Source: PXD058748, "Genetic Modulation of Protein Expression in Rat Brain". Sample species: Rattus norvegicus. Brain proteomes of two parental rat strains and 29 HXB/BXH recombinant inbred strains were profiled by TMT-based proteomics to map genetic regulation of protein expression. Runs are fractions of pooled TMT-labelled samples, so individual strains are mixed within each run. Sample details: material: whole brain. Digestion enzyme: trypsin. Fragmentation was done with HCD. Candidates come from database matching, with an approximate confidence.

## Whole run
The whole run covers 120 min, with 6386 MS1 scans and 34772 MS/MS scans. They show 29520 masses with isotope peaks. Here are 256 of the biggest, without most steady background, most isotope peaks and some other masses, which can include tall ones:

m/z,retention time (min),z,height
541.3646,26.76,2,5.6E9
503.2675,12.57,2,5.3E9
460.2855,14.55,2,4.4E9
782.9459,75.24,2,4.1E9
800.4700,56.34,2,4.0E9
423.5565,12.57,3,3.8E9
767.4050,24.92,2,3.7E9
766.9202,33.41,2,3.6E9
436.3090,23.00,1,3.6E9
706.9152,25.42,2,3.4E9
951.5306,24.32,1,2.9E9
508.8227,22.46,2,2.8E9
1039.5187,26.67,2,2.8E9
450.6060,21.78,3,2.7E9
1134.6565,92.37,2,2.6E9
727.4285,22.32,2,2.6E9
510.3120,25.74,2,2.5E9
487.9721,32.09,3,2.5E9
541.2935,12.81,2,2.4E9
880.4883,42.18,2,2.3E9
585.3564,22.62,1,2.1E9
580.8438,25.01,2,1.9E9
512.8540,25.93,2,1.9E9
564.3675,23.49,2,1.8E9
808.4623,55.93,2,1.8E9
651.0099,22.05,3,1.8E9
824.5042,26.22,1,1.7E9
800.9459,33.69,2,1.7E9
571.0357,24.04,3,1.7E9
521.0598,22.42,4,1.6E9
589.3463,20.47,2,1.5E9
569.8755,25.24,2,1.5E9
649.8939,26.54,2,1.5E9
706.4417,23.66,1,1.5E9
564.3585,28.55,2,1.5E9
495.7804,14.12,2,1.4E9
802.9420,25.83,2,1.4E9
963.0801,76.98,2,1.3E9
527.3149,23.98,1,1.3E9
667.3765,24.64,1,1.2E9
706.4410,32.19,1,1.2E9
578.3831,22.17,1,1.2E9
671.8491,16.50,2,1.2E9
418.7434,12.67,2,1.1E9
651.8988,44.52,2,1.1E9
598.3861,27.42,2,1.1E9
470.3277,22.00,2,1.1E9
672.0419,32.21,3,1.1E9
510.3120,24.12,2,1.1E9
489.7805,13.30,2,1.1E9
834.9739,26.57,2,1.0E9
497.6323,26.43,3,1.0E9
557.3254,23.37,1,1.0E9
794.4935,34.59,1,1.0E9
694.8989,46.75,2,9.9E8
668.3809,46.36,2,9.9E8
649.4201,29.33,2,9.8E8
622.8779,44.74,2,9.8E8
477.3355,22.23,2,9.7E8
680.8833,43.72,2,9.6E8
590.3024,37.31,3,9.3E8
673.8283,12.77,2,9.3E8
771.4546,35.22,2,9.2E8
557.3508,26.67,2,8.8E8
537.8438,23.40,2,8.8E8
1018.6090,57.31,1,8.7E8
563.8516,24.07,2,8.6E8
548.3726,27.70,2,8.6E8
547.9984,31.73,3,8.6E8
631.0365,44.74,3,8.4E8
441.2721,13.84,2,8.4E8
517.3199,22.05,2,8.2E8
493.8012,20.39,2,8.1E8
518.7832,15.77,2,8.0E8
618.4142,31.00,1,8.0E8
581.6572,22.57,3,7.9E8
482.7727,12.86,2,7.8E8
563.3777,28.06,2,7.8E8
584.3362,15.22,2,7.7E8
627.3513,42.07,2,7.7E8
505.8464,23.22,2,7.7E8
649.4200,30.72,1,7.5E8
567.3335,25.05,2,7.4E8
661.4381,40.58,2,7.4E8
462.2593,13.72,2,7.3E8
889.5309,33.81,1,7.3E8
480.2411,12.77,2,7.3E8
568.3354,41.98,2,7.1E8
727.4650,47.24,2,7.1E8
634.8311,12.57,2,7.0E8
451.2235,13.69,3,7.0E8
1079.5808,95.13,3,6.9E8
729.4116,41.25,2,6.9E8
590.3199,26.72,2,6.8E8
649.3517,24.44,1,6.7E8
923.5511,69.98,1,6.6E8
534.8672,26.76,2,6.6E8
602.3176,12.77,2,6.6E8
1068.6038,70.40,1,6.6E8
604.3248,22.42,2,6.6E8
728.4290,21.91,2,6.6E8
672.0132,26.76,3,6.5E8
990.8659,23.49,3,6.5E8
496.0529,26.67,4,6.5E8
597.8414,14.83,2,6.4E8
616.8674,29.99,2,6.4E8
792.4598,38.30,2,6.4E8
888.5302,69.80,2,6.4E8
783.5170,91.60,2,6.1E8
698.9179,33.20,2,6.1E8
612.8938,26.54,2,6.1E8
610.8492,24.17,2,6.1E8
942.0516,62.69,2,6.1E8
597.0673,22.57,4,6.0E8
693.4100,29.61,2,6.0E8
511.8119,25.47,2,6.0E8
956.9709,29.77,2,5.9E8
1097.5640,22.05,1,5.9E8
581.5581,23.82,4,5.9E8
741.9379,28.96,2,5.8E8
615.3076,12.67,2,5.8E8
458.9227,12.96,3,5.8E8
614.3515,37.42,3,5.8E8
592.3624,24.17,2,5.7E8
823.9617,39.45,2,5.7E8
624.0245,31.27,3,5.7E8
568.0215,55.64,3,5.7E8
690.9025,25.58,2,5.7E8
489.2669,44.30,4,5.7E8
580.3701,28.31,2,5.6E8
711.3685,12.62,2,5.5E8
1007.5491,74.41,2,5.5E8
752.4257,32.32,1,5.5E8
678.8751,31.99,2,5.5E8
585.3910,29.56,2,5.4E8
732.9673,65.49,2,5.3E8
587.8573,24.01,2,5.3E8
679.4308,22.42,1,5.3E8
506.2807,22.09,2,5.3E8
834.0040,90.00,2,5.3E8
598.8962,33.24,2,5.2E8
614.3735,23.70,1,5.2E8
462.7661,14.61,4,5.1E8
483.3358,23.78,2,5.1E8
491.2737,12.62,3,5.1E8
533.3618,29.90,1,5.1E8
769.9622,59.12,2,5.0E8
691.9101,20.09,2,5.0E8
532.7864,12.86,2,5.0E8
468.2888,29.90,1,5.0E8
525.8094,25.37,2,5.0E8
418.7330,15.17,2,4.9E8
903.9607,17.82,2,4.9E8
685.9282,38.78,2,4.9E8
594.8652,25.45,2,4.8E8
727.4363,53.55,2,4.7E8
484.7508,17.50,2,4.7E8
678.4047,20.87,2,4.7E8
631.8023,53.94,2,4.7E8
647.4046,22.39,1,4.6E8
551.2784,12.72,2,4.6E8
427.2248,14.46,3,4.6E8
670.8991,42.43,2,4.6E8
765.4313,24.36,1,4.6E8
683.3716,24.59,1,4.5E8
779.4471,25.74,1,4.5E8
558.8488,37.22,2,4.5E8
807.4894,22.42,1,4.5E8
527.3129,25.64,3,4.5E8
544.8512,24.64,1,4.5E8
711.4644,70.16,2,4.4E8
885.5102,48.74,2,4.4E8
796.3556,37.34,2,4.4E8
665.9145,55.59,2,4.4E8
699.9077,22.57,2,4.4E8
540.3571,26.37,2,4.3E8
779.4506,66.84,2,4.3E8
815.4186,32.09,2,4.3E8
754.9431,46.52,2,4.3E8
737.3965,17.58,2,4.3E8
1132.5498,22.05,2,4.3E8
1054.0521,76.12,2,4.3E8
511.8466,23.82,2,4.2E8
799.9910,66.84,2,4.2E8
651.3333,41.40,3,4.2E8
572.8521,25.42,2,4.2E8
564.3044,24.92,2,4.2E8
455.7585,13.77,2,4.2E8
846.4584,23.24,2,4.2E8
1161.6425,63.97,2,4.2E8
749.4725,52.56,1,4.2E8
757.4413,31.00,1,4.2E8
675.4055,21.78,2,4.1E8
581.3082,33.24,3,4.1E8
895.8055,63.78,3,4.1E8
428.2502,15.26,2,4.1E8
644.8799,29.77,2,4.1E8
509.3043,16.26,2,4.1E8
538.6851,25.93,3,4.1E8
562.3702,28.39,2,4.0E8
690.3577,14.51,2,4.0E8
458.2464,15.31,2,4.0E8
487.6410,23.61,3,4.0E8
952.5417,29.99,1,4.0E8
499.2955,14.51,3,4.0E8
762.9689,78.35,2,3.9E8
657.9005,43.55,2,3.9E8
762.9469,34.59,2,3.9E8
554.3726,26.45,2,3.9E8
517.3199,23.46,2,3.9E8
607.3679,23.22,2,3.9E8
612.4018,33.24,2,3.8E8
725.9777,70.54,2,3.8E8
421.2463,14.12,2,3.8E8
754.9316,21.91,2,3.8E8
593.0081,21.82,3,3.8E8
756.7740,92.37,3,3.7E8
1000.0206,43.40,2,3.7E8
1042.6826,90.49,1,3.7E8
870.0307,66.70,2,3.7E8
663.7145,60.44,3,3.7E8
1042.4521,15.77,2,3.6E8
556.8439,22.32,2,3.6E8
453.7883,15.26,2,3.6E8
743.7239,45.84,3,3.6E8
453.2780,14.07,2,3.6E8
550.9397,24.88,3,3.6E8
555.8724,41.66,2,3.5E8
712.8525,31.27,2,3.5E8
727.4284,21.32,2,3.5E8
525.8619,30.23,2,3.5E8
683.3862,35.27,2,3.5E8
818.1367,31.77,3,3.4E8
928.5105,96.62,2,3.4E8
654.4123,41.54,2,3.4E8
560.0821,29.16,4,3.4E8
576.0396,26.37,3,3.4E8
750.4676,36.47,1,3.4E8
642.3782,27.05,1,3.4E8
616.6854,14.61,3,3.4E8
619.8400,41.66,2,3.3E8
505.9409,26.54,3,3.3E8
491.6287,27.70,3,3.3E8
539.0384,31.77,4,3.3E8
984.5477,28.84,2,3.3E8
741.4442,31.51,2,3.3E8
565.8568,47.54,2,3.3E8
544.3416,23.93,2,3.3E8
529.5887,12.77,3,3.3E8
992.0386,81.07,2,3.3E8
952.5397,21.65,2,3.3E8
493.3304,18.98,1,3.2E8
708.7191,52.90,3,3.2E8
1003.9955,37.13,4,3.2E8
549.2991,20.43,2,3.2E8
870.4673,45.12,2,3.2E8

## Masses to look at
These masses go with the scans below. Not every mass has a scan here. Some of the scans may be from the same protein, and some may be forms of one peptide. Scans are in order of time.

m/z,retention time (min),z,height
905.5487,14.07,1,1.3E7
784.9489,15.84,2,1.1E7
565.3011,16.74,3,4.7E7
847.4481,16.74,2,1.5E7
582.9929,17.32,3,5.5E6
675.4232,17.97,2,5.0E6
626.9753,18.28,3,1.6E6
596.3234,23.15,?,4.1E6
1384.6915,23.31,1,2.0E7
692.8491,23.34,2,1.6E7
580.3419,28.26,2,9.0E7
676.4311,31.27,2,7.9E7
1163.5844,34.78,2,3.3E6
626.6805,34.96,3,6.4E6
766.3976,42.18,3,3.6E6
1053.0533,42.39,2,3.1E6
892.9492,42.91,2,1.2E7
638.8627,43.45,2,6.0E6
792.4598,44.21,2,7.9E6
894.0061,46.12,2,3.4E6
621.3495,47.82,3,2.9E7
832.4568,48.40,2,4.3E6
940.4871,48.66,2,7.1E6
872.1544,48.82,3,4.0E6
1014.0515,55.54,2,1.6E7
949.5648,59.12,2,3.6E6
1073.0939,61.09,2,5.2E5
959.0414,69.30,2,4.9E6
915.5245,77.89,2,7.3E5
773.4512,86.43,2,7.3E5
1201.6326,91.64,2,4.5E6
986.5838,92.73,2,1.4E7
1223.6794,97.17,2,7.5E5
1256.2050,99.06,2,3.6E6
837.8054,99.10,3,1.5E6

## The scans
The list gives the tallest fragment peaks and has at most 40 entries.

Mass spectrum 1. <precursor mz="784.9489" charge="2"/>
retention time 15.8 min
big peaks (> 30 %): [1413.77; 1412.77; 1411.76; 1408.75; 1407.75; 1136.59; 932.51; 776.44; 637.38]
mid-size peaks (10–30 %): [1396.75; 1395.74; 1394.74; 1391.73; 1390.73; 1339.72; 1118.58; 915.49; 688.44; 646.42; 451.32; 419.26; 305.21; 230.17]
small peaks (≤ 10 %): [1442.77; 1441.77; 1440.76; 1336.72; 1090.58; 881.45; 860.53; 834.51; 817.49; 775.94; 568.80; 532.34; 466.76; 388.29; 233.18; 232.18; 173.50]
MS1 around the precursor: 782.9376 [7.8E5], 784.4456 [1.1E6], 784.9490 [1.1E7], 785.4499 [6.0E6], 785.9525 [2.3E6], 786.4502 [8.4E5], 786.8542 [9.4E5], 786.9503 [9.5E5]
Rank 1: [TMTpro]-NLREDGEK[TMTpro] (99%)
Source protein: Guanine nucleotide-binding protein G(i) subunit alpha-2 (Gnai2, P04897) (or a close relative)
Interpreted peaks: 932.51 = b5, 776.44 = prec-17^2, 637.38 = y3, 1118.58 = b7, 451.32 = y1, 419.26 = b1, 915.49 = b5-17, 305.21 = tag ion, 688.44 = b3, 466.76 = b5^2, 775.94 = prec-18^2, 1090.58 = a7, 532.34 = b2, 817.49 = b4, 881.45 = y5

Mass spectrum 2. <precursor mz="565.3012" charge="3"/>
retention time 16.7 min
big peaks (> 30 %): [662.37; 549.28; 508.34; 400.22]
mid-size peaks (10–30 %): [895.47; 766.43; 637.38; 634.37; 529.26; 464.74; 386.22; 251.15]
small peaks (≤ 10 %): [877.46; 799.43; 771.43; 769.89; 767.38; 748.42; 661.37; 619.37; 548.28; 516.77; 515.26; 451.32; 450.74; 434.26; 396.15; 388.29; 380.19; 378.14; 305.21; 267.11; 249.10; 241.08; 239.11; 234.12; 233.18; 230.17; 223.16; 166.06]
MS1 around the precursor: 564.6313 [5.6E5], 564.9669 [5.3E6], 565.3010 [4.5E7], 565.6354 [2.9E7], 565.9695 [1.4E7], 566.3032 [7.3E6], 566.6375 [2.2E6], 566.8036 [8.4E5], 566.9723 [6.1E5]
Rank 1: [TMTpro]-EDLHEEEGK[TMTpro] (99%)
Source protein: High mobility group nucleosome-binding domain-containing protein 5 (Hmgn5, B4F777)
Interpreted peaks: 549.28 = b2, 662.37 = b3, 508.34 = y2, 400.22 = b4^2, 766.43 = y4, 637.38 = y3, 464.74 = b5^2, 895.47 = y5, 251.15 = int LH, 634.37 = a3, 529.26 = b6^2, 267.11 = int HE, 516.77 = y6^2, 451.32 = y1, 434.26 = b1, 305.21 = tag ion, 380.19 = int LHE, 799.43 = b4, 877.46 = y5-18, 748.42 = y4-18, 619.37 = y3-18, 249.10 = int HE-18, 378.14 = int HEE-18, 223.16 = int LH-28, 771.43 = a4, 239.11 = int HE-28, 396.15 = int HEE

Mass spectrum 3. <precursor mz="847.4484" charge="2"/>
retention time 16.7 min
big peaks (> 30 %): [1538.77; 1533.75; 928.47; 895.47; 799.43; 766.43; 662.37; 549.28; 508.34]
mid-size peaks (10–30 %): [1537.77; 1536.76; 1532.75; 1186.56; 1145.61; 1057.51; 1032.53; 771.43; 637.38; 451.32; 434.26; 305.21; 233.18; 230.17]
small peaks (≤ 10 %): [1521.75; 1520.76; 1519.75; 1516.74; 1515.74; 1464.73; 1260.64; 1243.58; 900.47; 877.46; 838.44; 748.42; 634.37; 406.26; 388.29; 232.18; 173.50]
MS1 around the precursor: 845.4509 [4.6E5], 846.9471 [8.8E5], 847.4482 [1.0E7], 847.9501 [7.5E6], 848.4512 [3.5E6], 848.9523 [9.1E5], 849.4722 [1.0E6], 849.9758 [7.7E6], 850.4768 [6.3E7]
The same neutral mass as scan 2, at another charge and at about the same time. The peaks in common include that scan's b2, b3, b4, y1, y2, y3, y4 and y5.
Rank 1: [TMTpro]-EDLHEEEGK[TMTpro] (99%)
Source protein: High mobility group nucleosome-binding domain-containing protein 5 (Hmgn5, B4F777)
Interpreted peaks: 549.28 = b2, 662.37 = b3, 799.43 = b4, 508.34 = y2, 895.47 = y5, 766.43 = y4, 928.47 = b5, 1032.53 = y6, 1057.51 = b6, 434.26 = b1, 1186.56 = b7, 771.43 = a4, 637.38 = y3, 1145.61 = y7, 305.21 = tag ion, 451.32 = y1, 900.47 = a5, 634.37 = a3, 1260.64 = y8, 877.46 = y5-18, 838.44 = prec-18^2, 748.42 = y4-18, 406.26 = a1, 1243.58 = b8

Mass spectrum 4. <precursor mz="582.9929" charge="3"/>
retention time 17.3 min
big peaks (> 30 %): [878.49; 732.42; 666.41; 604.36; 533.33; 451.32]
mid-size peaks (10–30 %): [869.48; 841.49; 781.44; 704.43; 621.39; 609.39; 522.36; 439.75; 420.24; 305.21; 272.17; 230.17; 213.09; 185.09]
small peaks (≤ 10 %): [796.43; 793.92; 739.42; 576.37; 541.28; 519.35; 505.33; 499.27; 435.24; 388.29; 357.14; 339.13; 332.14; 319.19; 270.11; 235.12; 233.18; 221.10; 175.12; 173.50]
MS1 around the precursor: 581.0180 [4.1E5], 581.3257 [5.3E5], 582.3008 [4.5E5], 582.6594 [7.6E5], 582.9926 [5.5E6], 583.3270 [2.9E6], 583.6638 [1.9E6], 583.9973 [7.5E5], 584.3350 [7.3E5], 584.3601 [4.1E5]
Rank 1: [TMTpro]-DLAQHPDGSAK[TMTpro] (99%)
Source protein: Talin rod domain-containing protein 1 (Tlnrd1, F7FGC8)
Interpreted peaks: 732.42 = b4, 604.36 = b3, 878.49 = y6, 451.32 = y1, 666.41 = y4, 533.33 = b2, 420.24 = b1, 781.44 = y5, 522.36 = y2, 704.43 = a4, 439.75 = y6^2, 869.48 = b5, 305.21 = tag ion, 213.09 = int PD, 841.49 = a5, 185.09 = int PD-28, 609.39 = y3, 270.11 = int PDG, 576.37 = a3, 499.27 = y7-18^2, 235.12 = int HP, 435.24 = b5^2, 357.14 = int PDGS, 541.28 = b7^2, 505.33 = a2

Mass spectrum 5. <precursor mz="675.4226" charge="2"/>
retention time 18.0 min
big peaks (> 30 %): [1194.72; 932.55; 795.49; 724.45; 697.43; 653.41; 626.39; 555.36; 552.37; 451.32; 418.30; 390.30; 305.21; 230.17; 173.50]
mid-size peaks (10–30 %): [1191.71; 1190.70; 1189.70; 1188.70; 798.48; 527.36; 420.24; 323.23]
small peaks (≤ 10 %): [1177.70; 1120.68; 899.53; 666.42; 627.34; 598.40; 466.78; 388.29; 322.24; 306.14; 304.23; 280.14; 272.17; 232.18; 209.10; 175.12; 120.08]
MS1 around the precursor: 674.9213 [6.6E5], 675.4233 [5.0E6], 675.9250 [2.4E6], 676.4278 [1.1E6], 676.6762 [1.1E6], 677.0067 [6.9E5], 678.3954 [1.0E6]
Rank 1: [TMTpro]-LHAATTK[TMTpro] (98%)
Source protein: V-type proton ATPase subunit C 1 (Atp6v1c1, Q5FVI6)
Interpreted peaks: 418.30 = b1, 555.36 = b2, 626.39 = b3, 305.21 = tag ion, 390.30 = a1, 724.45 = y4, 932.55 = y6, 795.49 = y5, 552.37 = y2, 697.43 = b4, 451.32 = y1, 653.41 = y3, 527.36 = a2, 798.48 = b5, 666.42 = prec-18^2, 209.10 = int HA, 598.40 = a3, 466.78 = y6^2, 280.14 = int HAA, 899.53 = b6

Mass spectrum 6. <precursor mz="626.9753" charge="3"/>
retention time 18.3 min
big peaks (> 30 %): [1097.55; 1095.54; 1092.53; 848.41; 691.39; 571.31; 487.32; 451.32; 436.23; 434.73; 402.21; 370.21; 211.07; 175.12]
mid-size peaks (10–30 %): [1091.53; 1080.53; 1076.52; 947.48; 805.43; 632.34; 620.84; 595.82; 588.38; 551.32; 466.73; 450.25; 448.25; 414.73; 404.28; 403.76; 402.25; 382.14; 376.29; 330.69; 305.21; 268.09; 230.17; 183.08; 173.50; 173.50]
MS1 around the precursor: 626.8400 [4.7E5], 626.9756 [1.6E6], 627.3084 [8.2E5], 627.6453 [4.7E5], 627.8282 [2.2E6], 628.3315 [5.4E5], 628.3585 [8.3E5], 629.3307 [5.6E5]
Rank 1: [TMTpro]-VM[Oxidation]HDEVSETENIR (99%)
Source protein: Ras-specific guanine nucleotide-releasing factor 1 (Rasgrf1, P28818)
Interpreted peaks: 848.41 = y7, 402.21 = b4^2, 175.12 = y1, 487.32 = b2-64, 404.28 = b1, 947.48 = y8, 466.73 = b5^2, 632.34 = y5, 1076.52 = y9, 551.32 = b2, 376.29 = a1, 382.14 = int HDE, 402.25 = y3, 305.21 = tag ion

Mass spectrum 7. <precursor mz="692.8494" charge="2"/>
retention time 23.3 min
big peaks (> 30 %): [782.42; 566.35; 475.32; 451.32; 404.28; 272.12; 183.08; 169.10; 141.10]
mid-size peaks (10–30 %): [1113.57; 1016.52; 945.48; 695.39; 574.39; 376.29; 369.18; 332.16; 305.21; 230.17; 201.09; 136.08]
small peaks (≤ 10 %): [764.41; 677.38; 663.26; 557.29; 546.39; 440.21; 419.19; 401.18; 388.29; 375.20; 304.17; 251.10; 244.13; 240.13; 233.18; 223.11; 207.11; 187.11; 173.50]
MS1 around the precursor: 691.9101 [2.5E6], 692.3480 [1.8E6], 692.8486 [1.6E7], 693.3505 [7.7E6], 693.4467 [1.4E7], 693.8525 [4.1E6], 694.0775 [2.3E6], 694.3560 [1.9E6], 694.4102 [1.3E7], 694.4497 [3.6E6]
Rank 1: [Acetyl]-SAAPAYSEDK[TMTpro] (99%)
Source protein: AP-3 complex subunit beta (Ap3b2, A0ABK0LB40)
Interpreted peaks: 183.08 = b2-18, 782.42 = y4, 169.10 = int AP, 451.32 = y1, 272.12 = b3, 566.35 = y2, 141.10 = int AP-28, 695.39 = y3, 945.48 = y5, 201.09 = b2, 1113.57 = y7, 332.16 = int PAY, 136.08 = imm. Y, 369.18 = b4, 305.21 = tag ion, 1016.52 = y6, 557.29 = y7^2, 419.19 = int PAYS, 244.13 = a3, 440.21 = b5, 240.13 = int AAP, 223.11 = int YS-28, 251.10 = int YS, 764.41 = y4-18, 663.26 = int PAYSED, 677.38 = y3-18

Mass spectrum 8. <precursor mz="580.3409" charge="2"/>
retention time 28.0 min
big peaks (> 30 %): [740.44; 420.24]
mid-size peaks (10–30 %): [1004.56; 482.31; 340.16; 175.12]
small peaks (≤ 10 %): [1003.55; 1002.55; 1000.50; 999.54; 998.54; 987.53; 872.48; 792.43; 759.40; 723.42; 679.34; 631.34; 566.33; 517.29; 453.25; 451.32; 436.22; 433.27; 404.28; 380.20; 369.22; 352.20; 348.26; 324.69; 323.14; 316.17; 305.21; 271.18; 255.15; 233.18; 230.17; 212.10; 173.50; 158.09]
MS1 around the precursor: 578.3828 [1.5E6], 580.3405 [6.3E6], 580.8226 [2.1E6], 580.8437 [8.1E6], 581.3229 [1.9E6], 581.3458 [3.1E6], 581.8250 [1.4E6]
Rank 1: [TMTpro]-DPNQLIR (99%)
Source protein: AP-3 complex subunit beta (Ap3b2, A0ABK0LB40)
Interpreted peaks: 740.44 = y6, 420.24 = b1, 175.12 = y1, 340.16 = int PNQ, 453.25 = int PNQL, 759.40 = b4, 723.42 = y6-17, 212.10 = int PN, 305.21 = tag ion, 631.34 = b3, 872.48 = b5, 566.33 = int PNQLI, 271.18 = y2-17, 158.09 = y1-17, 517.29 = b2

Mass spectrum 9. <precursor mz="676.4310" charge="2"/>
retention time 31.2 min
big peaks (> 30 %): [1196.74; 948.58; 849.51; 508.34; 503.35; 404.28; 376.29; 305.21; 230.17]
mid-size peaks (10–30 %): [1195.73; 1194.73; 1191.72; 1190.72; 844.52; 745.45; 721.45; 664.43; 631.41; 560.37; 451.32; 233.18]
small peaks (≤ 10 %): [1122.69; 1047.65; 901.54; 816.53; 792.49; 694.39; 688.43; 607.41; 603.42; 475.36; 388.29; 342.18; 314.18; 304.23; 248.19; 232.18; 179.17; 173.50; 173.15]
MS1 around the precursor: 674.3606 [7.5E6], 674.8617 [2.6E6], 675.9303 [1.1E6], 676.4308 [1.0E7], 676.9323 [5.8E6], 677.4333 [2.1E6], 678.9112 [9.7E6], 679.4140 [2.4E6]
Rank 1: [TMTpro]-VVGAGGVGK[TMTpro] (99%)
Source protein: GTPase KRas (Kras, P08644) (or a close relative)
Interpreted peaks: 404.28 = b1, 376.29 = a1, 508.34 = y2, 503.35 = b2, 305.21 = tag ion, 948.58 = y8, 849.51 = y7, 721.45 = y5, 451.32 = y1, 560.37 = b3, 745.45 = b6, 631.41 = b4, 844.52 = b7, 664.43 = y4, 688.43 = b5, 607.41 = y3, 792.49 = y6, 816.53 = a7, 901.54 = b8, 603.42 = a4, 475.36 = a2

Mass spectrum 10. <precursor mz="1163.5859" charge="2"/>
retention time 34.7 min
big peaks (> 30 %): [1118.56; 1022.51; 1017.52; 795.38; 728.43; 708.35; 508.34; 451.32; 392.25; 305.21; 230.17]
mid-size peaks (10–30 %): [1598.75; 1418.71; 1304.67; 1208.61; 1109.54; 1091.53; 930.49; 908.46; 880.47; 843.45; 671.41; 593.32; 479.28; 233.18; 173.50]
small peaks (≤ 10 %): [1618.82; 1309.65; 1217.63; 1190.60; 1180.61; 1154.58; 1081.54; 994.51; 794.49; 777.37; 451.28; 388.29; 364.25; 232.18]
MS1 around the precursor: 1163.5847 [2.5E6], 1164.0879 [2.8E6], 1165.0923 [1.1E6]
Rank 1: [TMTpro]-SSNDSLNSVTSSDGYGK[TMTpro] (99%)
Source protein: Adenomatous polyposis coli protein (Apc, P70478)
Interpreted peaks: 728.43 = y4, 708.35 = b4, 508.34 = y2, 451.32 = y1, 1118.56 = y8, 305.21 = tag ion, 1022.51 = b7, 795.38 = b5, 392.25 = b1, 1017.52 = y7, 1109.54 = b8, 930.49 = y6, 908.46 = b6, 593.32 = b3, 843.45 = y5, 1091.53 = b8-18, 1208.61 = b9, 479.28 = b2, 671.41 = y3, 880.47 = a6, 1418.71 = y11, 1598.75 = b13, 1304.67 = y10, 1190.60 = b9-18, 1217.63 = y9, 1081.54 = a8, 1154.58 = prec-18^2, 777.37 = b5-18, 1618.82 = y13, 364.25 = a1, 1309.65 = b10, 1180.61 = a9, 994.51 = a7, 451.28 = a2

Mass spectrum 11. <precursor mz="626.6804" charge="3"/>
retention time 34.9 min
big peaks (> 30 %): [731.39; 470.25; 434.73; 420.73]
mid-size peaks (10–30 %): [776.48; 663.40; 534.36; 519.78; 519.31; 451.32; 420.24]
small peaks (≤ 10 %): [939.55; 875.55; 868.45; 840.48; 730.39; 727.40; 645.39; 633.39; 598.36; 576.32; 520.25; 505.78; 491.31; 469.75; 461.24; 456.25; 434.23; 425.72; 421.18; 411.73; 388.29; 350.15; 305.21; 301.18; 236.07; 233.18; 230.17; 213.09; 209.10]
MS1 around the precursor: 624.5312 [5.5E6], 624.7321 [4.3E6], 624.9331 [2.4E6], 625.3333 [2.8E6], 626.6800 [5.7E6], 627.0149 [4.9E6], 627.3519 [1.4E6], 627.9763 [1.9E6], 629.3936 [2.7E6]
Rank 1: [TMTpro]-DVPDHAVLEM[Oxidation]K[TMTpro] (99%)
Source protein: Heterogeneous nuclear ribonucleoprotein U-like 1 (Hnrnpul1, D4A962)
Interpreted peaks: 434.73 = b5^2, 731.39 = b4, 470.25 = b6^2, 519.31 = b2, 420.24 = b1, 776.48 = y4-64, 451.32 = y1, 534.36 = y2-64, 663.40 = y3-64, 519.78 = b7^2, 425.72 = b5-18^2, 875.55 = y5-64, 461.24 = b6-18^2, 305.21 = tag ion, 598.36 = y2, 840.48 = y4, 727.40 = y3, 350.15 = int PDH, 209.10 = int HA, 491.31 = a2, 868.45 = b5, 421.18 = int PDHA, 213.09 = int PD, 520.25 = int PDHAV, 939.55 = y5, 576.32 = b8^2

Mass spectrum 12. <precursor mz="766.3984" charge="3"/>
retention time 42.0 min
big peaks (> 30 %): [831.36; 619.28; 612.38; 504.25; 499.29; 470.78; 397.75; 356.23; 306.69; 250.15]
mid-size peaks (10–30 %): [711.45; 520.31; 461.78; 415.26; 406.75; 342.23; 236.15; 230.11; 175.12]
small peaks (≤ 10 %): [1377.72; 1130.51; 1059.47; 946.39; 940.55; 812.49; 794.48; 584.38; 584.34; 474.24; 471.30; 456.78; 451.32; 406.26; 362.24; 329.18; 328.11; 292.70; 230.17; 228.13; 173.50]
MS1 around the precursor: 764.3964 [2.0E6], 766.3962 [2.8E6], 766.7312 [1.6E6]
Rank 1: [TMTpro]-GHLVTQVQALDPDDGANSR (99%)
Source protein: Protocadherin Fat 3 (Fat3, Q8R508)
Interpreted peaks: 831.36 = y8, 499.29 = b2, 504.25 = y5, 306.69 = b3^2, 397.75 = b5-18^2, 356.23 = b4^2, 470.78 = b6^2, 250.15 = b2^2, 612.38 = b3, 619.28 = y6, 461.78 = b6-18^2, 711.45 = b4, 406.75 = b5^2, 520.31 = b7^2, 230.11 = int TQ, 175.12 = y1, 1130.51 = y11, 946.39 = y9, 362.24 = b1, 329.18 = int VTQ, 471.30 = a2, 1059.47 = y10, 584.34 = b8^2, 584.38 = a3, 794.48 = b5-18, 812.49 = b5, 228.13 = int QV, 940.55 = b6, 328.11 = int DPD

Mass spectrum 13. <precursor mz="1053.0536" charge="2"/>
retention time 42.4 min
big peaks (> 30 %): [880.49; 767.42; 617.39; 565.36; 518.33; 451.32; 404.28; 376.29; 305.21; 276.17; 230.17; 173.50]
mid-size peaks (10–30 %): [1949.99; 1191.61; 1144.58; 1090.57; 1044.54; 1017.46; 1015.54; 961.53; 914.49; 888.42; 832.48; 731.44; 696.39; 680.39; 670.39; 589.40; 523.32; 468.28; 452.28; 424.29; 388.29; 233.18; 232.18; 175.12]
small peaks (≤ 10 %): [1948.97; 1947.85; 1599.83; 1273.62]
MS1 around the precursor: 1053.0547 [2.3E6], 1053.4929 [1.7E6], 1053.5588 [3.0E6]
Rank 1: [TMTpro]-VNVNTEETFSDNK[TMTpro] (99%)
Source protein: Adenomatous polyposis coli protein (Apc, P70478)
Interpreted peaks: 404.28 = b1, 305.21 = tag ion, 518.33 = b2, 565.36 = y2, 451.32 = y1, 376.29 = a1, 617.39 = b3, 767.42 = y4, 731.44 = b4, 1015.54 = y6, 589.40 = a3, 1090.57 = b7, 961.53 = b6, 914.49 = y5, 680.39 = y3, 832.48 = b5, 1144.58 = y7, 1191.61 = b8, 1044.54 = prec-17^2, 1273.62 = y8

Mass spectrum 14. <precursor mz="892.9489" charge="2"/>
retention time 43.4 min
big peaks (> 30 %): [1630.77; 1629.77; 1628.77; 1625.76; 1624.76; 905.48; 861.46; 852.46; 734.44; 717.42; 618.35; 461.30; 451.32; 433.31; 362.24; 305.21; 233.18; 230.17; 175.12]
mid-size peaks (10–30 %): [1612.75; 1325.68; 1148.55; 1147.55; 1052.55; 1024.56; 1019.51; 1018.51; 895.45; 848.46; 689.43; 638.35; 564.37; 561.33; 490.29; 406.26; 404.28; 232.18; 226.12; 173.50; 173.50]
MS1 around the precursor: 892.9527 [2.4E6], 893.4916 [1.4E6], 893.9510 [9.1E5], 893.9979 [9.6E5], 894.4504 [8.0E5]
Rank 1: [TMTpro]-GFEEGAAQMSLGQR (90%)
Source protein: Peptidyl-prolyl cis-trans isomerase FKBP1B (Fkbp1b, P97534)
Interpreted peaks: 362.24 = b1, 305.21 = tag ion, 175.12 = y1, 1018.51 = y10, 638.35 = b3, 895.45 = b6, 1147.55 = y11

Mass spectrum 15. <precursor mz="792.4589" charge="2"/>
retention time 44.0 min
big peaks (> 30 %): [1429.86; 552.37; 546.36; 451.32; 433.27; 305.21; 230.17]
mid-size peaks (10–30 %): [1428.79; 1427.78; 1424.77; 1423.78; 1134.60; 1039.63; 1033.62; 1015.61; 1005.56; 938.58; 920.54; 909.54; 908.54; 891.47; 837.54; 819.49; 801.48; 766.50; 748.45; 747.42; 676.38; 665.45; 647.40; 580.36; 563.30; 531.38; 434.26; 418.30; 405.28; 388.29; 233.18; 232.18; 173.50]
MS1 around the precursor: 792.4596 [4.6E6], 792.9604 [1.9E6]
Rank 1: [TMTpro]-EELSGALEK[TMTpro] (99%)
Source protein: TATA element modulatory factor 1 (Tmf1, A0A0G2JZ48)
Interpreted peaks: 451.32 = y1, 305.21 = tag ion, 434.26 = b1, 676.38 = b3, 563.30 = b2, 891.47 = b6, 909.54 = y6 M+1, 580.36 = y2, 908.54 = y6

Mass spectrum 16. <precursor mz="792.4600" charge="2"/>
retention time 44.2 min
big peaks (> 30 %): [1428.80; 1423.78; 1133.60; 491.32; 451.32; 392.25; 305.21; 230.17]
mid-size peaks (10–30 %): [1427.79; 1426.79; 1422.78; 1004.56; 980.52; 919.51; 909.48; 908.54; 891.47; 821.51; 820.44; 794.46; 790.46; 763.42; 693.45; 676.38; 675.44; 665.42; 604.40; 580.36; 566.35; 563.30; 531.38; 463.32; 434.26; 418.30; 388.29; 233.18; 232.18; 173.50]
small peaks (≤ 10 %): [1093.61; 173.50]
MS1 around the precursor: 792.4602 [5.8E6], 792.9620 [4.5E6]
The same precursor as scan 15 and at about the same time. Recurring here: scan 15's b1, b2, b3, b6, y1, y2 and y6.
Rank 1: [TMTpro]-EELSGALEK[TMTpro] (99%)
Source protein: TATA element modulatory factor 1 (Tmf1, A0A0G2JZ48)
Interpreted peaks: 451.32 = y1, 305.21 = tag ion, 1133.60 = b8, 563.30 = b2, 891.47 = b6, 434.26 = b1, 675.44 = y3-18, 676.38 = b3, 580.36 = y2, 763.42 = b4, 908.54 = y6, 693.45 = y3, 821.51 = y5, 820.44 = b5, 1004.56 = b7

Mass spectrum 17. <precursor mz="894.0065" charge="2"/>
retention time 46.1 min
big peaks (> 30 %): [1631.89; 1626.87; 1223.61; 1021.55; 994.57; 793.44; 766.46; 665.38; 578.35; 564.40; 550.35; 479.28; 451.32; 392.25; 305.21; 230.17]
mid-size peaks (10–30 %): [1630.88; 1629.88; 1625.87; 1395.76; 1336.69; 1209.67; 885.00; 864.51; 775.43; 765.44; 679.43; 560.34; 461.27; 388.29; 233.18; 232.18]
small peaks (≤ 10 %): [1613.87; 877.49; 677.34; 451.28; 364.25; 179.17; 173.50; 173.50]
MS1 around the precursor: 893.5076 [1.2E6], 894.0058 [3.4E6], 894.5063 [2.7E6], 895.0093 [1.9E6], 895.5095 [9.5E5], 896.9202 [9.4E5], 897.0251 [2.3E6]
Rank 1: [TMTpro]-SSVSQVESDLK[TMTpro] (99%)
Source protein: Cytoskeleton-associated protein 4 (Ckap4, D3ZH41)
Interpreted peaks: 564.40 = y2, 451.32 = y1, 793.44 = b5, 392.25 = b1, 578.35 = b3, 1223.61 = b9, 305.21 = tag ion, 479.28 = b2, 766.46 = y4, 1021.55 = b7, 550.35 = a3, 994.57 = y6, 665.38 = b4, 1209.67 = y8, 775.43 = b5-18, 765.44 = a5, 1336.69 = b10, 679.43 = y3, 885.00 = prec-18^2, 461.27 = b2-18, 560.34 = b3-18, 1395.76 = y10, 451.28 = a2, 364.25 = a1, 877.49 = y5-18

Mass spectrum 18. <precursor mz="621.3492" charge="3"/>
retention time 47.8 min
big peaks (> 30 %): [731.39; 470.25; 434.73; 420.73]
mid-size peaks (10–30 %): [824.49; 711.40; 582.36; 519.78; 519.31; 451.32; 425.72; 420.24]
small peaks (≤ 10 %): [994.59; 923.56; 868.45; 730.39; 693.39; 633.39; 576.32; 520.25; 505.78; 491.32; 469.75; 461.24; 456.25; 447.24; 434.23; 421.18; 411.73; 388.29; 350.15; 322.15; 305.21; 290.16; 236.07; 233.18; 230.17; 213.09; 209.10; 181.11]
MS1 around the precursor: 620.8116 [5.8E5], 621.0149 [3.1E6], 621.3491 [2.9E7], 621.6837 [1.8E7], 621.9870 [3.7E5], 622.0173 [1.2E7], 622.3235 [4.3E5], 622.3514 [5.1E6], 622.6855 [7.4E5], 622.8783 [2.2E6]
Relative to scan 11, the neutral mass is about 15.99 Da lighter. Shared peaks include that scan's b2, b4, b5, b5^2, b6^2, b7^2, b8^2 and y1. Shifted by that mass: scan 11's y2 to 582.36, y3 to 711.40, y4 to 824.49, y5 to 923.56.
Rank 1: [TMTpro]-DVPDHAVLEMK[TMTpro] (99%)
Source protein: Heterogeneous nuclear ribonucleoprotein U-like 1 (Hnrnpul1, D4A962)
Interpreted peaks: 434.73 = b5^2, 731.39 = b4, 470.25 = b6^2, 519.31 = b2, 824.49 = y4, 420.24 = b1, 451.32 = y1, 582.36 = y2, 711.40 = y3, 519.78 = b7^2, 425.72 = b5-18^2, 923.56 = y5, 350.15 = int PDH, 461.24 = b6-18^2, 305.21 = tag ion, 209.10 = int HA, 693.39 = y3-18, 994.59 = y6, 421.18 = int PDHA, 520.25 = int PDHAV, 491.32 = a2, 213.09 = int PD, 576.32 = b8^2, 868.45 = b5, 181.11 = int HA-28

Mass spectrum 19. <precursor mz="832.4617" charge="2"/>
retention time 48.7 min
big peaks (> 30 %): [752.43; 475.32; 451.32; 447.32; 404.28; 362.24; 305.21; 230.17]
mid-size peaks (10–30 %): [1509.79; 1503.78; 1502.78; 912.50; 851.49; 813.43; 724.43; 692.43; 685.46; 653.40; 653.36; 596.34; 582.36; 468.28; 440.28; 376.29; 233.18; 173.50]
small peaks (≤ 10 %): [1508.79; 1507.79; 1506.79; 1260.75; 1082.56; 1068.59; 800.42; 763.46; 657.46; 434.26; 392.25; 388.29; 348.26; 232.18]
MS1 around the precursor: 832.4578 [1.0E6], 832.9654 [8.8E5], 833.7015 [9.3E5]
Rank 1: [TMTpro]-YQGVVC[Carbamidomethyl]AMK[TMTpro] (99%)
Source protein: Cold shock domain-containing protein E1 (Csde1, P18395)
Interpreted peaks: 305.21 = tag ion, 451.32 = y1, 752.43 = b4, 468.28 = b1, 813.43 = y4, 912.50 = y5, 653.36 = b3, 851.49 = b5, 596.34 = b2, 440.28 = a1, 582.36 = y2, 724.43 = a4, 653.40 = y3, 1082.56 = b7, 1068.59 = y7

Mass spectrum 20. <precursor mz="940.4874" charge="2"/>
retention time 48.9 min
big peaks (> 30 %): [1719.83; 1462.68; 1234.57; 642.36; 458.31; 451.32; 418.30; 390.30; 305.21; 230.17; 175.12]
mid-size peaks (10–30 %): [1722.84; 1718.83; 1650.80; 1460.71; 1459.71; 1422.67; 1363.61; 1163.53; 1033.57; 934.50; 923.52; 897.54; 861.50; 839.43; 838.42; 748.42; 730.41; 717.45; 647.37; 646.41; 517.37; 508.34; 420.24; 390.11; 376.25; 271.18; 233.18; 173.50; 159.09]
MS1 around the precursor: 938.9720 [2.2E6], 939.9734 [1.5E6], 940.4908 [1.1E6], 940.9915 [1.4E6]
Rank 1: [TMTpro]-IVEAGC[Carbamidomethyl]VC[Carbamidomethyl]NDAVIR (99%)
Source protein: Calcium-transporting ATPase type 2C member 1 (Atp2c1, Q64566)
Interpreted peaks: 458.31 = y4, 418.30 = b1, 305.21 = tag ion, 175.12 = y1, 390.30 = a1, 1462.68 = y13, 1234.57 = y11, 646.41 = b3, 517.37 = b2, 1363.61 = y12, 934.50 = b6, 1163.53 = y10, 1033.57 = b7, 717.45 = b4, 390.11 = int C[Carbamidomethyl]ND, 1422.67 = b10, 271.18 = y2-17

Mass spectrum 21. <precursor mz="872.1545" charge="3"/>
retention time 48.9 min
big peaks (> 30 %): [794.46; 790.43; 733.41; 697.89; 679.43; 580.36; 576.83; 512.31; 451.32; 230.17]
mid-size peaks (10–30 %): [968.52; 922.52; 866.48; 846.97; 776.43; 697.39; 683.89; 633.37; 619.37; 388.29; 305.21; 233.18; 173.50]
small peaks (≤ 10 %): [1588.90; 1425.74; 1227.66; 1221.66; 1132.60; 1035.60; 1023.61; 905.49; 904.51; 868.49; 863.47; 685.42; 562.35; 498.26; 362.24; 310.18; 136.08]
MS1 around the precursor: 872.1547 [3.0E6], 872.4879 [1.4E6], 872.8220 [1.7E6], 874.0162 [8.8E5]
Rank 1: [TMTpro]-GK[TMTpro]NDELEANIQDVEK[TMTpro] (99%)
Source protein: High mobility group nucleosome-binding domain-containing protein 5 (Hmgn5, B4F777)
Interpreted peaks: 790.43 = b9^2, 451.32 = y1, 697.89 = b7^2, 512.31 = b4^2, 580.36 = y2, 733.41 = b8^2, 679.43 = y3, 576.83 = b5^2, 794.46 = y4, 922.52 = y5, 305.21 = tag ion, 633.37 = b6^2, 846.97 = b10^2, 968.52 = b12^2, 866.48 = prec-17^3, 1035.60 = y6, 562.35 = y2-18, 904.51 = y5-18, 905.49 = y5-17, 1023.61 = b4, 362.24 = b1

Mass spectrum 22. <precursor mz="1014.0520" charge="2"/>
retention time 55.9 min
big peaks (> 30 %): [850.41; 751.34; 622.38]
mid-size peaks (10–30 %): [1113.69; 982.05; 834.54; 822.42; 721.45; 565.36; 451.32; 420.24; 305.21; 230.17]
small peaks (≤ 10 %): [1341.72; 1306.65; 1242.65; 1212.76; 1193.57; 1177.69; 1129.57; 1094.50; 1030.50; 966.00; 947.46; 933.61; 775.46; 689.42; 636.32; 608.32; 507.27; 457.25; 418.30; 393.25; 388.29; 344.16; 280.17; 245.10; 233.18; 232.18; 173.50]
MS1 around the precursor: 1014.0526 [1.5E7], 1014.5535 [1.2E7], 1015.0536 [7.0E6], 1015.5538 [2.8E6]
Rank 1: [TMTpro]-DSEDVPM[Oxidation]VLVGNK[TMTpro] (99%)
Source protein: GTPase KRas (Kras, P08644)
Interpreted peaks: 751.34 = b4, 850.41 = b5, 622.38 = y3, 1113.69 = y8-64, 982.05 = prec-64^2, 451.32 = y1, 721.45 = y4, 420.24 = b1, 834.54 = y5, 305.21 = tag ion, 822.42 = a5, 565.36 = y2, 636.32 = b3, 344.16 = int VPM[Oxidation], 245.10 = int PM[Oxidation], 1129.57 = b8-64, 1177.69 = y8, 1030.50 = b7-64, 1242.65 = b9-64, 933.61 = y6, 457.25 = int PM[Oxidation]VL, 507.27 = b2, 1212.76 = y9-64, 947.46 = b6, 608.32 = a3, 1193.57 = b8, 1341.72 = b10-64, 1094.50 = b7, 1306.65 = b9

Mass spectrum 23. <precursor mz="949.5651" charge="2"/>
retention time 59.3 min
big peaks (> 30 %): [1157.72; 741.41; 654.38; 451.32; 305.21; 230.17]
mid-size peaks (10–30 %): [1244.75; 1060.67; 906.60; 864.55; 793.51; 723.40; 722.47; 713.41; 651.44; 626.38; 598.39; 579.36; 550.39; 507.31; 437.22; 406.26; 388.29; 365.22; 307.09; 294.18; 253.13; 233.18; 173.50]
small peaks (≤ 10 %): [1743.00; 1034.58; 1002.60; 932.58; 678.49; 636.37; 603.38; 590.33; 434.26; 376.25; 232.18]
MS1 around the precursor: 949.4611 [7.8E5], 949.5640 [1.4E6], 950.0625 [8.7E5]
Rank 1: [TMTpro]-TTFSPPVAAATVK[TMTpro] (99%)
Source protein: RAP1 GTPase activating protein 2 (Rap1gap2, A0A8I6AMZ1)
Interpreted peaks: 451.32 = y1, 741.41 = b4, 1157.72 = y9, 654.38 = b3, 305.21 = tag ion, 406.26 = b1, 651.44 = y3, 723.40 = b4-18, 507.31 = b2, 550.39 = y2, 626.38 = a3, 864.55 = y6, 793.51 = y5, 713.41 = a4, 579.36 = y9^2, 365.22 = int PPVA, 722.47 = y4, 1244.75 = y10, 1060.67 = y8, 294.18 = int PPV, 636.37 = b3-18, 1034.58 = b7

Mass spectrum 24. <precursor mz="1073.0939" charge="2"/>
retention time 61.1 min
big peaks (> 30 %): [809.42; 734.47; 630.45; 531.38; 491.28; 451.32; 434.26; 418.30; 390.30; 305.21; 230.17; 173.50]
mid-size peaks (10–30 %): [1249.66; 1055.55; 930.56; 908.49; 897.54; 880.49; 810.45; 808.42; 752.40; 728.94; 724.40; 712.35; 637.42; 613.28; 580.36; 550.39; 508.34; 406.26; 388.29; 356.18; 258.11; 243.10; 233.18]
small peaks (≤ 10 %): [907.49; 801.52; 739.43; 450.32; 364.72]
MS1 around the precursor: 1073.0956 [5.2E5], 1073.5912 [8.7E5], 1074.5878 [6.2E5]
Rank 1: [TMTpro]-ILVGNEGC[Carbamidomethyl]TYPSVK[TMTpro] (99%)
Source protein: von Willebrand factor (Vwf, F1M957)
Interpreted peaks: 734.47 = y4, 451.32 = y1, 418.30 = b1, 305.21 = tag ion, 531.38 = b2, 390.30 = a1, 630.45 = b3, 550.39 = y2, 897.54 = y5, 930.56 = b6, 637.42 = y3, 801.52 = b5

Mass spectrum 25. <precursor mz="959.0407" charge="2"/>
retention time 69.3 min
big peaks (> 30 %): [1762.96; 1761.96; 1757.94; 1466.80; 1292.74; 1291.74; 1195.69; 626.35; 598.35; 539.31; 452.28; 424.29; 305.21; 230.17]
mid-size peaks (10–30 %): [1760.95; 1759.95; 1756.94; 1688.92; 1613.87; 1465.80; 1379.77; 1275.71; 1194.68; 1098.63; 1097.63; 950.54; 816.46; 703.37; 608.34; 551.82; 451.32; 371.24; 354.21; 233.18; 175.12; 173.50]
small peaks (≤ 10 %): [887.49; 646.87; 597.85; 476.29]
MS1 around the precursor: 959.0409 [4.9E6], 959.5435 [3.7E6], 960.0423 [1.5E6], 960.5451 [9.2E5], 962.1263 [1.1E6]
Rank 1: [TMTpro]-FSSPPPLAIGTSSPVR (99%)
Source protein: Ras-specific guanine nucleotide-releasing factor 1 (Rasgrf1, P28818)
Interpreted peaks: 452.28 = b1, 626.35 = b3, 539.31 = b2, 1291.74 = y13, 598.35 = a3, 305.21 = tag ion, 424.29 = a1, 608.34 = b3-18, 175.12 = y1, 354.21 = y3-17, 1194.68 = y12, 371.24 = y3, 703.37 = y7, 1097.63 = y11, 1465.80 = y15, 816.46 = y8, 887.49 = y9, 476.29 = int PPPLA, 597.85 = y12^2

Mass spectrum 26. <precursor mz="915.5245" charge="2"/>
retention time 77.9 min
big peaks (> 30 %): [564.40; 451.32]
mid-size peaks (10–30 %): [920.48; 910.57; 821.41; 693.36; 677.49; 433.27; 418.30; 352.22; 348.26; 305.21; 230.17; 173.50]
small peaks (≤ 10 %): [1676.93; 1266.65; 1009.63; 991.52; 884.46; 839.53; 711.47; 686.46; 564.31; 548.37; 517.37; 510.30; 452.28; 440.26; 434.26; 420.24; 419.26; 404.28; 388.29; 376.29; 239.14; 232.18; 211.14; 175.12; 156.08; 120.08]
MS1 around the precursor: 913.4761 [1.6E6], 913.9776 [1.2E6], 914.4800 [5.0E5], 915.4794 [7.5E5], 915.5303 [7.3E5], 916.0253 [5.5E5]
Rank 1: [TMTpro]-QMEQVAQFLK[TMTpro] (99%)
Source protein: Transgelin (Tagln, P31232)
Interpreted peaks: 451.32 = y1, 564.40 = y2, 305.21 = tag ion, 821.41 = b4, 920.48 = b5, 433.27 = b1, 910.57 = y5, 693.36 = b3, 991.52 = b6, 564.31 = b2, 839.53 = y4, 711.47 = y3, 1266.65 = b8, 120.08 = imm. F, 1009.63 = y6

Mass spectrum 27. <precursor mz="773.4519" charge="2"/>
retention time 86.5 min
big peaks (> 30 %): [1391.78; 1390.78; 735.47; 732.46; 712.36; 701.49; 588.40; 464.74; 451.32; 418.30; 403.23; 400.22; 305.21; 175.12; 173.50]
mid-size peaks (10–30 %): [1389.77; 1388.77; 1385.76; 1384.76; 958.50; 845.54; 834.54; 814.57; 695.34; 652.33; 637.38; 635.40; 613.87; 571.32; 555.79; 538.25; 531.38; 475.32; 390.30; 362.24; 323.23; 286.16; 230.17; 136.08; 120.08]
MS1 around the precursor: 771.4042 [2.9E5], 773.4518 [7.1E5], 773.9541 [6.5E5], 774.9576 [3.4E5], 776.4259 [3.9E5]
Rank 1: [TMTpro]-GLLFVPPDIDR (99%)
Source protein: Leucine-rich repeat and fibronectin type-III domain-containing protein 2 (Lrfn2, Q460M5)
Interpreted peaks: 175.12 = y1, 588.40 = b3, 403.23 = y3, 735.47 = b4, 712.36 = y6, 305.21 = tag ion, 475.32 = b2, 834.54 = b5, 362.24 = b1, 695.34 = y6-17, 538.25 = int PPDID, 958.50 = y8, 120.08 = imm. F

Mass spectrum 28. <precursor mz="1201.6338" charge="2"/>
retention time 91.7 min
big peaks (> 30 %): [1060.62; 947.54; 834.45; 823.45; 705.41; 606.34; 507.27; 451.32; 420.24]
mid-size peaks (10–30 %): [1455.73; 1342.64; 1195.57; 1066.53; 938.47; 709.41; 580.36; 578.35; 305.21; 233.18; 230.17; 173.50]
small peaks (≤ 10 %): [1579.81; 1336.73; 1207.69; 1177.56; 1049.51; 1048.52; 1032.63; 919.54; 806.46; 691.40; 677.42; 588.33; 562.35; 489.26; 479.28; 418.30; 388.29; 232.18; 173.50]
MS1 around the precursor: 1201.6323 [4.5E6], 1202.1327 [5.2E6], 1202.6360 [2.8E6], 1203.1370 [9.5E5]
Rank 1: [TMTpro]-DSVVEILFEQDNEEK[TMTpro] (99%)
Source protein: Actin related protein 10 (Actr10, A0A8I6A8R4)
Interpreted peaks: 834.45 = b5, 947.54 = b6, 606.34 = b3, 420.24 = b1, 705.41 = b4, 451.32 = y1, 507.27 = b2, 1060.62 = b7, 823.45 = y4, 578.35 = a3, 580.36 = y2, 305.21 = tag ion, 938.47 = y5, 1342.64 = y8, 1195.57 = y7, 709.41 = y3, 1066.53 = y6, 1455.73 = y9, 588.33 = b3-18, 1207.69 = b8, 806.46 = a5, 677.42 = a4, 1336.73 = b9, 919.54 = a6, 1049.51 = y6-17, 1032.63 = a7, 1177.56 = y7-18, 691.40 = y3-18, 489.26 = b2-18, 479.28 = a2, 1048.52 = y6-18, 562.35 = y2-18, 1579.81 = b11

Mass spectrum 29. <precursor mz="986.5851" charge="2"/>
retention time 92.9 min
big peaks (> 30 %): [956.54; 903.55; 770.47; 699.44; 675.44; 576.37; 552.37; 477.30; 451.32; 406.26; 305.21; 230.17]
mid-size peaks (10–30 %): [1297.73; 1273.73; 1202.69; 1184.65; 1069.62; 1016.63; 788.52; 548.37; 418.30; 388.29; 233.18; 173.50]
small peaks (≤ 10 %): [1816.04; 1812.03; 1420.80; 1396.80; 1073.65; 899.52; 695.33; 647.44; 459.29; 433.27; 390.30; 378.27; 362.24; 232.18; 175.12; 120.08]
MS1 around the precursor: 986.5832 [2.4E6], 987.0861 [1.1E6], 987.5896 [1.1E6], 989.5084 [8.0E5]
Rank 1: [TMTpro]-TAVVIDLGEAFTK[TMTpro] (99%)
Source protein: Actin related protein 10 (Actr10, A0A8I6A8R4)
Interpreted peaks: 576.37 = b3, 675.44 = b4, 451.32 = y1, 477.30 = b2, 903.55 = b6, 406.26 = b1, 552.37 = y2, 305.21 = tag ion, 956.54 = y6, 699.44 = y3, 770.47 = y4, 1069.62 = y7, 788.52 = b5, 548.37 = a3, 1184.65 = y8, 1202.69 = b9, 1297.73 = y9, 1016.63 = b7, 1273.73 = b10, 1396.80 = y10, 899.52 = y5, 1073.65 = b8, 647.44 = a4, 1420.80 = b11, 378.27 = a1, 459.29 = b2-18, 120.08 = imm. F

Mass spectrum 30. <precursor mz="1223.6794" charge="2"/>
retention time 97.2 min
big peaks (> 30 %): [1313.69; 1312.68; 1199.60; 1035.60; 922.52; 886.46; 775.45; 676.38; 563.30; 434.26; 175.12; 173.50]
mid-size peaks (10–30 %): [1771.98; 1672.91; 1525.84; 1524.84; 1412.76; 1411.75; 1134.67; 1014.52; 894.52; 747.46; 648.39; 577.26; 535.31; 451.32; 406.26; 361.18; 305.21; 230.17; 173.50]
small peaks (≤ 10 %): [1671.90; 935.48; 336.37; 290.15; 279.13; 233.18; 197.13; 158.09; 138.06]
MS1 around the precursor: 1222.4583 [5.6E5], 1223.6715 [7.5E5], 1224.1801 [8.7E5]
Rank 1: [TMTpro]-EELVFLVLGQQPVISEADR (99%)
Source protein: E3 ubiquitin-protein ligase rififylin (Rffl, Q8CIN9)
Interpreted peaks: 676.38 = b3, 775.45 = b4, 175.12 = y1, 563.30 = b2, 922.52 = b5, 434.26 = b1, 886.46 = y8, 1199.60 = y11, 1313.69 = y12 M+1, 1035.60 = b6, 1312.68 = y12, 1412.76 = y13 M+1, 648.39 = a3, 535.31 = a2, 1134.67 = b7, 1411.75 = y13, 577.26 = y5, 361.18 = y3, 305.21 = tag ion, 1525.84 = y14 M+1, 747.46 = a4, 406.26 = a1, 894.52 = a5, 1014.52 = y9, 1524.84 = y14, 158.09 = y1-17, 197.13 = int PV, 1671.90 = y15, 290.15 = y2

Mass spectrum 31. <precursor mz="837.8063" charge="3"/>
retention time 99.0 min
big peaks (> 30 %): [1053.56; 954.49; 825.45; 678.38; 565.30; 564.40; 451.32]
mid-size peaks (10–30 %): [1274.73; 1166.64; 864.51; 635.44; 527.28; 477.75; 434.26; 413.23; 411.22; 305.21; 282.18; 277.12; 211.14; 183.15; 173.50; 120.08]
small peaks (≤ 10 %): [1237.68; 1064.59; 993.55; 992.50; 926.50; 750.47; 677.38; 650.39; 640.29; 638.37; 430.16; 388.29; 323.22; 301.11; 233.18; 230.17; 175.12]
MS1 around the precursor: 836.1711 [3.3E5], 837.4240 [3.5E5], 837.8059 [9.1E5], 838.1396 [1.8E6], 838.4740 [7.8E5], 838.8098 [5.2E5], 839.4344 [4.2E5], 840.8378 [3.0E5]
Rank 1: [TMTpro]-EMIFEVLAPLAENDAIK[TMTpro] (99%)
Source protein: Rap1 GTPase-GDP dissociation stimulator 1 (Rap1gds1, A0A0G2K1D2)
Interpreted peaks: 451.32 = y1, 954.49 = b5, 678.38 = b3, 1053.56 = b6, 825.45 = b4, 564.40 = y2, 565.30 = b2, 635.44 = y3, 120.08 = imm. F, 277.12 = int FE, 183.15 = int PL-28, 211.14 = int PL, 282.18 = int LAP, 434.26 = b1, 1166.64 = b7, 1274.73 = y9, 305.21 = tag ion, 864.51 = y5, 411.22 = int PLAE, 1237.68 = b8, 750.47 = y4, 993.55 = y6, 640.29 = int PLAEND, 1064.59 = y7, 650.39 = a3, 926.50 = a5, 430.16 = int AEND, 301.11 = int NDA

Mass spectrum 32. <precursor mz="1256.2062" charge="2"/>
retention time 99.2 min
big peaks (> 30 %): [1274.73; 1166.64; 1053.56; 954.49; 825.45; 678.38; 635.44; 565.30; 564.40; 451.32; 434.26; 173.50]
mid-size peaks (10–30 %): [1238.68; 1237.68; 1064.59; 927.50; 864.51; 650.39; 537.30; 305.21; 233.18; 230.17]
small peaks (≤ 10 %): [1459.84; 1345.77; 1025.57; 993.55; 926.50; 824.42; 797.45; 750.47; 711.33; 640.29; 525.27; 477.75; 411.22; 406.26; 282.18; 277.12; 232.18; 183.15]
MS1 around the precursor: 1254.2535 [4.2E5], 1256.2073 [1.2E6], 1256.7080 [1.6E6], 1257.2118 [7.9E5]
Same neutral mass as scan 31, at another charge and at about the same time. The peaks in common include that scan's y1, y2, y3, y4, y5, y6, y7 and y9.
Rank 1: [TMTpro]-EMIFEVLAPLAENDAIK[TMTpro] (99%)
Source protein: Rap1 GTPase-GDP dissociation stimulator 1 (Rap1gds1, A0A0G2K1D2)
Interpreted peaks: 451.32 = y1, 954.49 = b5, 565.30 = b2, 434.26 = b1, 678.38 = b3, 1053.56 = b6, 1166.64 = b7, 635.44 = y3, 1274.73 = y9, 825.45 = b4, 564.40 = y2, 1238.68 = b8 M+1, 305.21 = tag ion, 1237.68 = b8, 650.39 = a3, 537.30 = a2, 864.51 = y5, 1064.59 = y7, 1345.77 = y10, 993.55 = y6, 750.47 = y4, 640.29 = int PLAEND, 406.26 = a1, 282.18 = int LAP, 411.22 = int PLAE, 525.27 = int PLAEN, 277.12 = int FE, 797.45 = a4, 1025.57 = a6, 926.50 = a5

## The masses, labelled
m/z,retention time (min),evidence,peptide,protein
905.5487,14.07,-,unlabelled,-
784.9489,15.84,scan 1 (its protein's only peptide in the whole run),[TMTpro]-NLREDGEK[TMTpro],Gnai2 (or a close relative) (rests on one peptide)
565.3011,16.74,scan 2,[TMTpro]-EDLHEEEGK[TMTpro],Hmgn5
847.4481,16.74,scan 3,[TMTpro]-EDLHEEEGK[TMTpro],Hmgn5
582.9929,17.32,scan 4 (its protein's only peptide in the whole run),[TMTpro]-DLAQHPDGSAK[TMTpro],Tlnrd1 (rests on one peptide)
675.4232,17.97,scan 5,[TMTpro]-LHAATTK[TMTpro],Atp6v1c1
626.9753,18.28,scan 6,[TMTpro]-VM[Oxidation]HDEVSETENIR,Rasgrf1
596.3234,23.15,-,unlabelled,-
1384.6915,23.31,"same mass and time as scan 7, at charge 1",[Acetyl]-SAAPAYSEDK[TMTpro],Ap3b2
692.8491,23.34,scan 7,[Acetyl]-SAAPAYSEDK[TMTpro],Ap3b2
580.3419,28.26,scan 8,[TMTpro]-DPNQLIR,Ap3b2
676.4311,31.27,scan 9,[TMTpro]-VVGAGGVGK[TMTpro],Kras (or a close relative)
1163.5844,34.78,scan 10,[TMTpro]-SSNDSLNSVTSSDGYGK[TMTpro],Apc
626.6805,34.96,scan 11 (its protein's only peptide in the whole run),[TMTpro]-DVPDHAVLEM[Oxidation]K[TMTpro],Hnrnpul1 (rests on one peptide)
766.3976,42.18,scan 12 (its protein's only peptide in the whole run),[TMTpro]-GHLVTQVQALDPDDGANSR,Fat3 (rests on one peptide)
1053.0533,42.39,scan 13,[TMTpro]-VNVNTEETFSDNK[TMTpro],Apc
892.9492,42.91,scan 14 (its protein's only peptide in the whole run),[TMTpro]-GFEEGAAQMSLGQR,Fkbp1b (rests on one peptide)
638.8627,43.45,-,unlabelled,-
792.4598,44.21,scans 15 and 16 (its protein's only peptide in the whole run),[TMTpro]-EELSGALEK[TMTpro],Tmf1 (rests on one peptide)
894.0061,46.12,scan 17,[TMTpro]-SSVSQVESDLK[TMTpro],Ckap4
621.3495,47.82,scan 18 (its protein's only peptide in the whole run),[TMTpro]-DVPDHAVLEMK[TMTpro],Hnrnpul1 (rests on one peptide)
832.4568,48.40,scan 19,[TMTpro]-YQGVVC[Carbamidomethyl]AMK[TMTpro],Csde1
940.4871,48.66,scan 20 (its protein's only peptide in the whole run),[TMTpro]-IVEAGC[Carbamidomethyl]VC[Carbamidomethyl]NDAVIR,Atp2c1 (rests on one peptide)
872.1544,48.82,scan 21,[TMTpro]-GK[TMTpro]NDELEANIQDVEK[TMTpro],Hmgn5
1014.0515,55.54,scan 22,[TMTpro]-DSEDVPM[Oxidation]VLVGNK[TMTpro],Kras
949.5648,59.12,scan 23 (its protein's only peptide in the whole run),[TMTpro]-TTFSPPVAAATVK[TMTpro],Rap1gap2 (rests on one peptide)
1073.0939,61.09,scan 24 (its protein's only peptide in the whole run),[TMTpro]-ILVGNEGC[Carbamidomethyl]TYPSVK[TMTpro],Vwf (rests on one peptide)
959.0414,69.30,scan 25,[TMTpro]-FSSPPPLAIGTSSPVR,Rasgrf1
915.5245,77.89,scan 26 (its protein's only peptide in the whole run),[TMTpro]-QMEQVAQFLK[TMTpro],Tagln (rests on one peptide)
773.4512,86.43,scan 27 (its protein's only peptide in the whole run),[TMTpro]-GLLFVPPDIDR,Lrfn2 (rests on one peptide)
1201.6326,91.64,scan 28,[TMTpro]-DSVVEILFEQDNEEK[TMTpro],Actr10
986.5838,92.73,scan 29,[TMTpro]-TAVVIDLGEAFTK[TMTpro],Actr10
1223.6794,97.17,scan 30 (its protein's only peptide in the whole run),[TMTpro]-EELVFLVLGQQPVISEADR,Rffl (rests on one peptide)
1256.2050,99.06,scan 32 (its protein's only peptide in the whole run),[TMTpro]-EMIFEVLAPLAENDAIK[TMTpro],Rap1gds1 (rests on one peptide)
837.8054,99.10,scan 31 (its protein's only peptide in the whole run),[TMTpro]-EMIFEVLAPLAENDAIK[TMTpro],Rap1gds1 (rests on one peptide)

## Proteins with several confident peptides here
- Scans 2, 3 and 21: 2 peptides of High mobility group nucleosome-binding domain-containing protein 5 (Hmgn5, B4F777). These scans cover residues 120-134 and 271-279 of its 429 residues.
- Scans 6 and 25: 2 peptides of Ras-specific guanine nucleotide-releasing factor 1 (Rasgrf1, P28818). These scans cover residues 422-434 and 719-734 of its 1244 residues.
- Scans 7 and 8: 2 peptides of AP-3 complex subunit beta (Ap3b2, A0ABK0LB40). These scans cover residues 2-11 and 121-127 of its 1101 residues.
- Scans 9 and 22: 2 peptides of GTPase KRas (Kras, P08644). These scans cover residues 8-16 and 105-117 of its 189 residues. 1 of the peptides could also come from a close relative.
- Scans 10 and 13: 2 peptides of Adenomatous polyposis coli protein (Apc, P70478). These scans cover residues 957-973 and 1795-1807 of its 2842 residues.
- Scans 28 and 29: 2 peptides of Actin related protein 10 (Actr10, A0A8I6A8R4). These scans cover residues 14-26 and 326-340 of its 479 residues.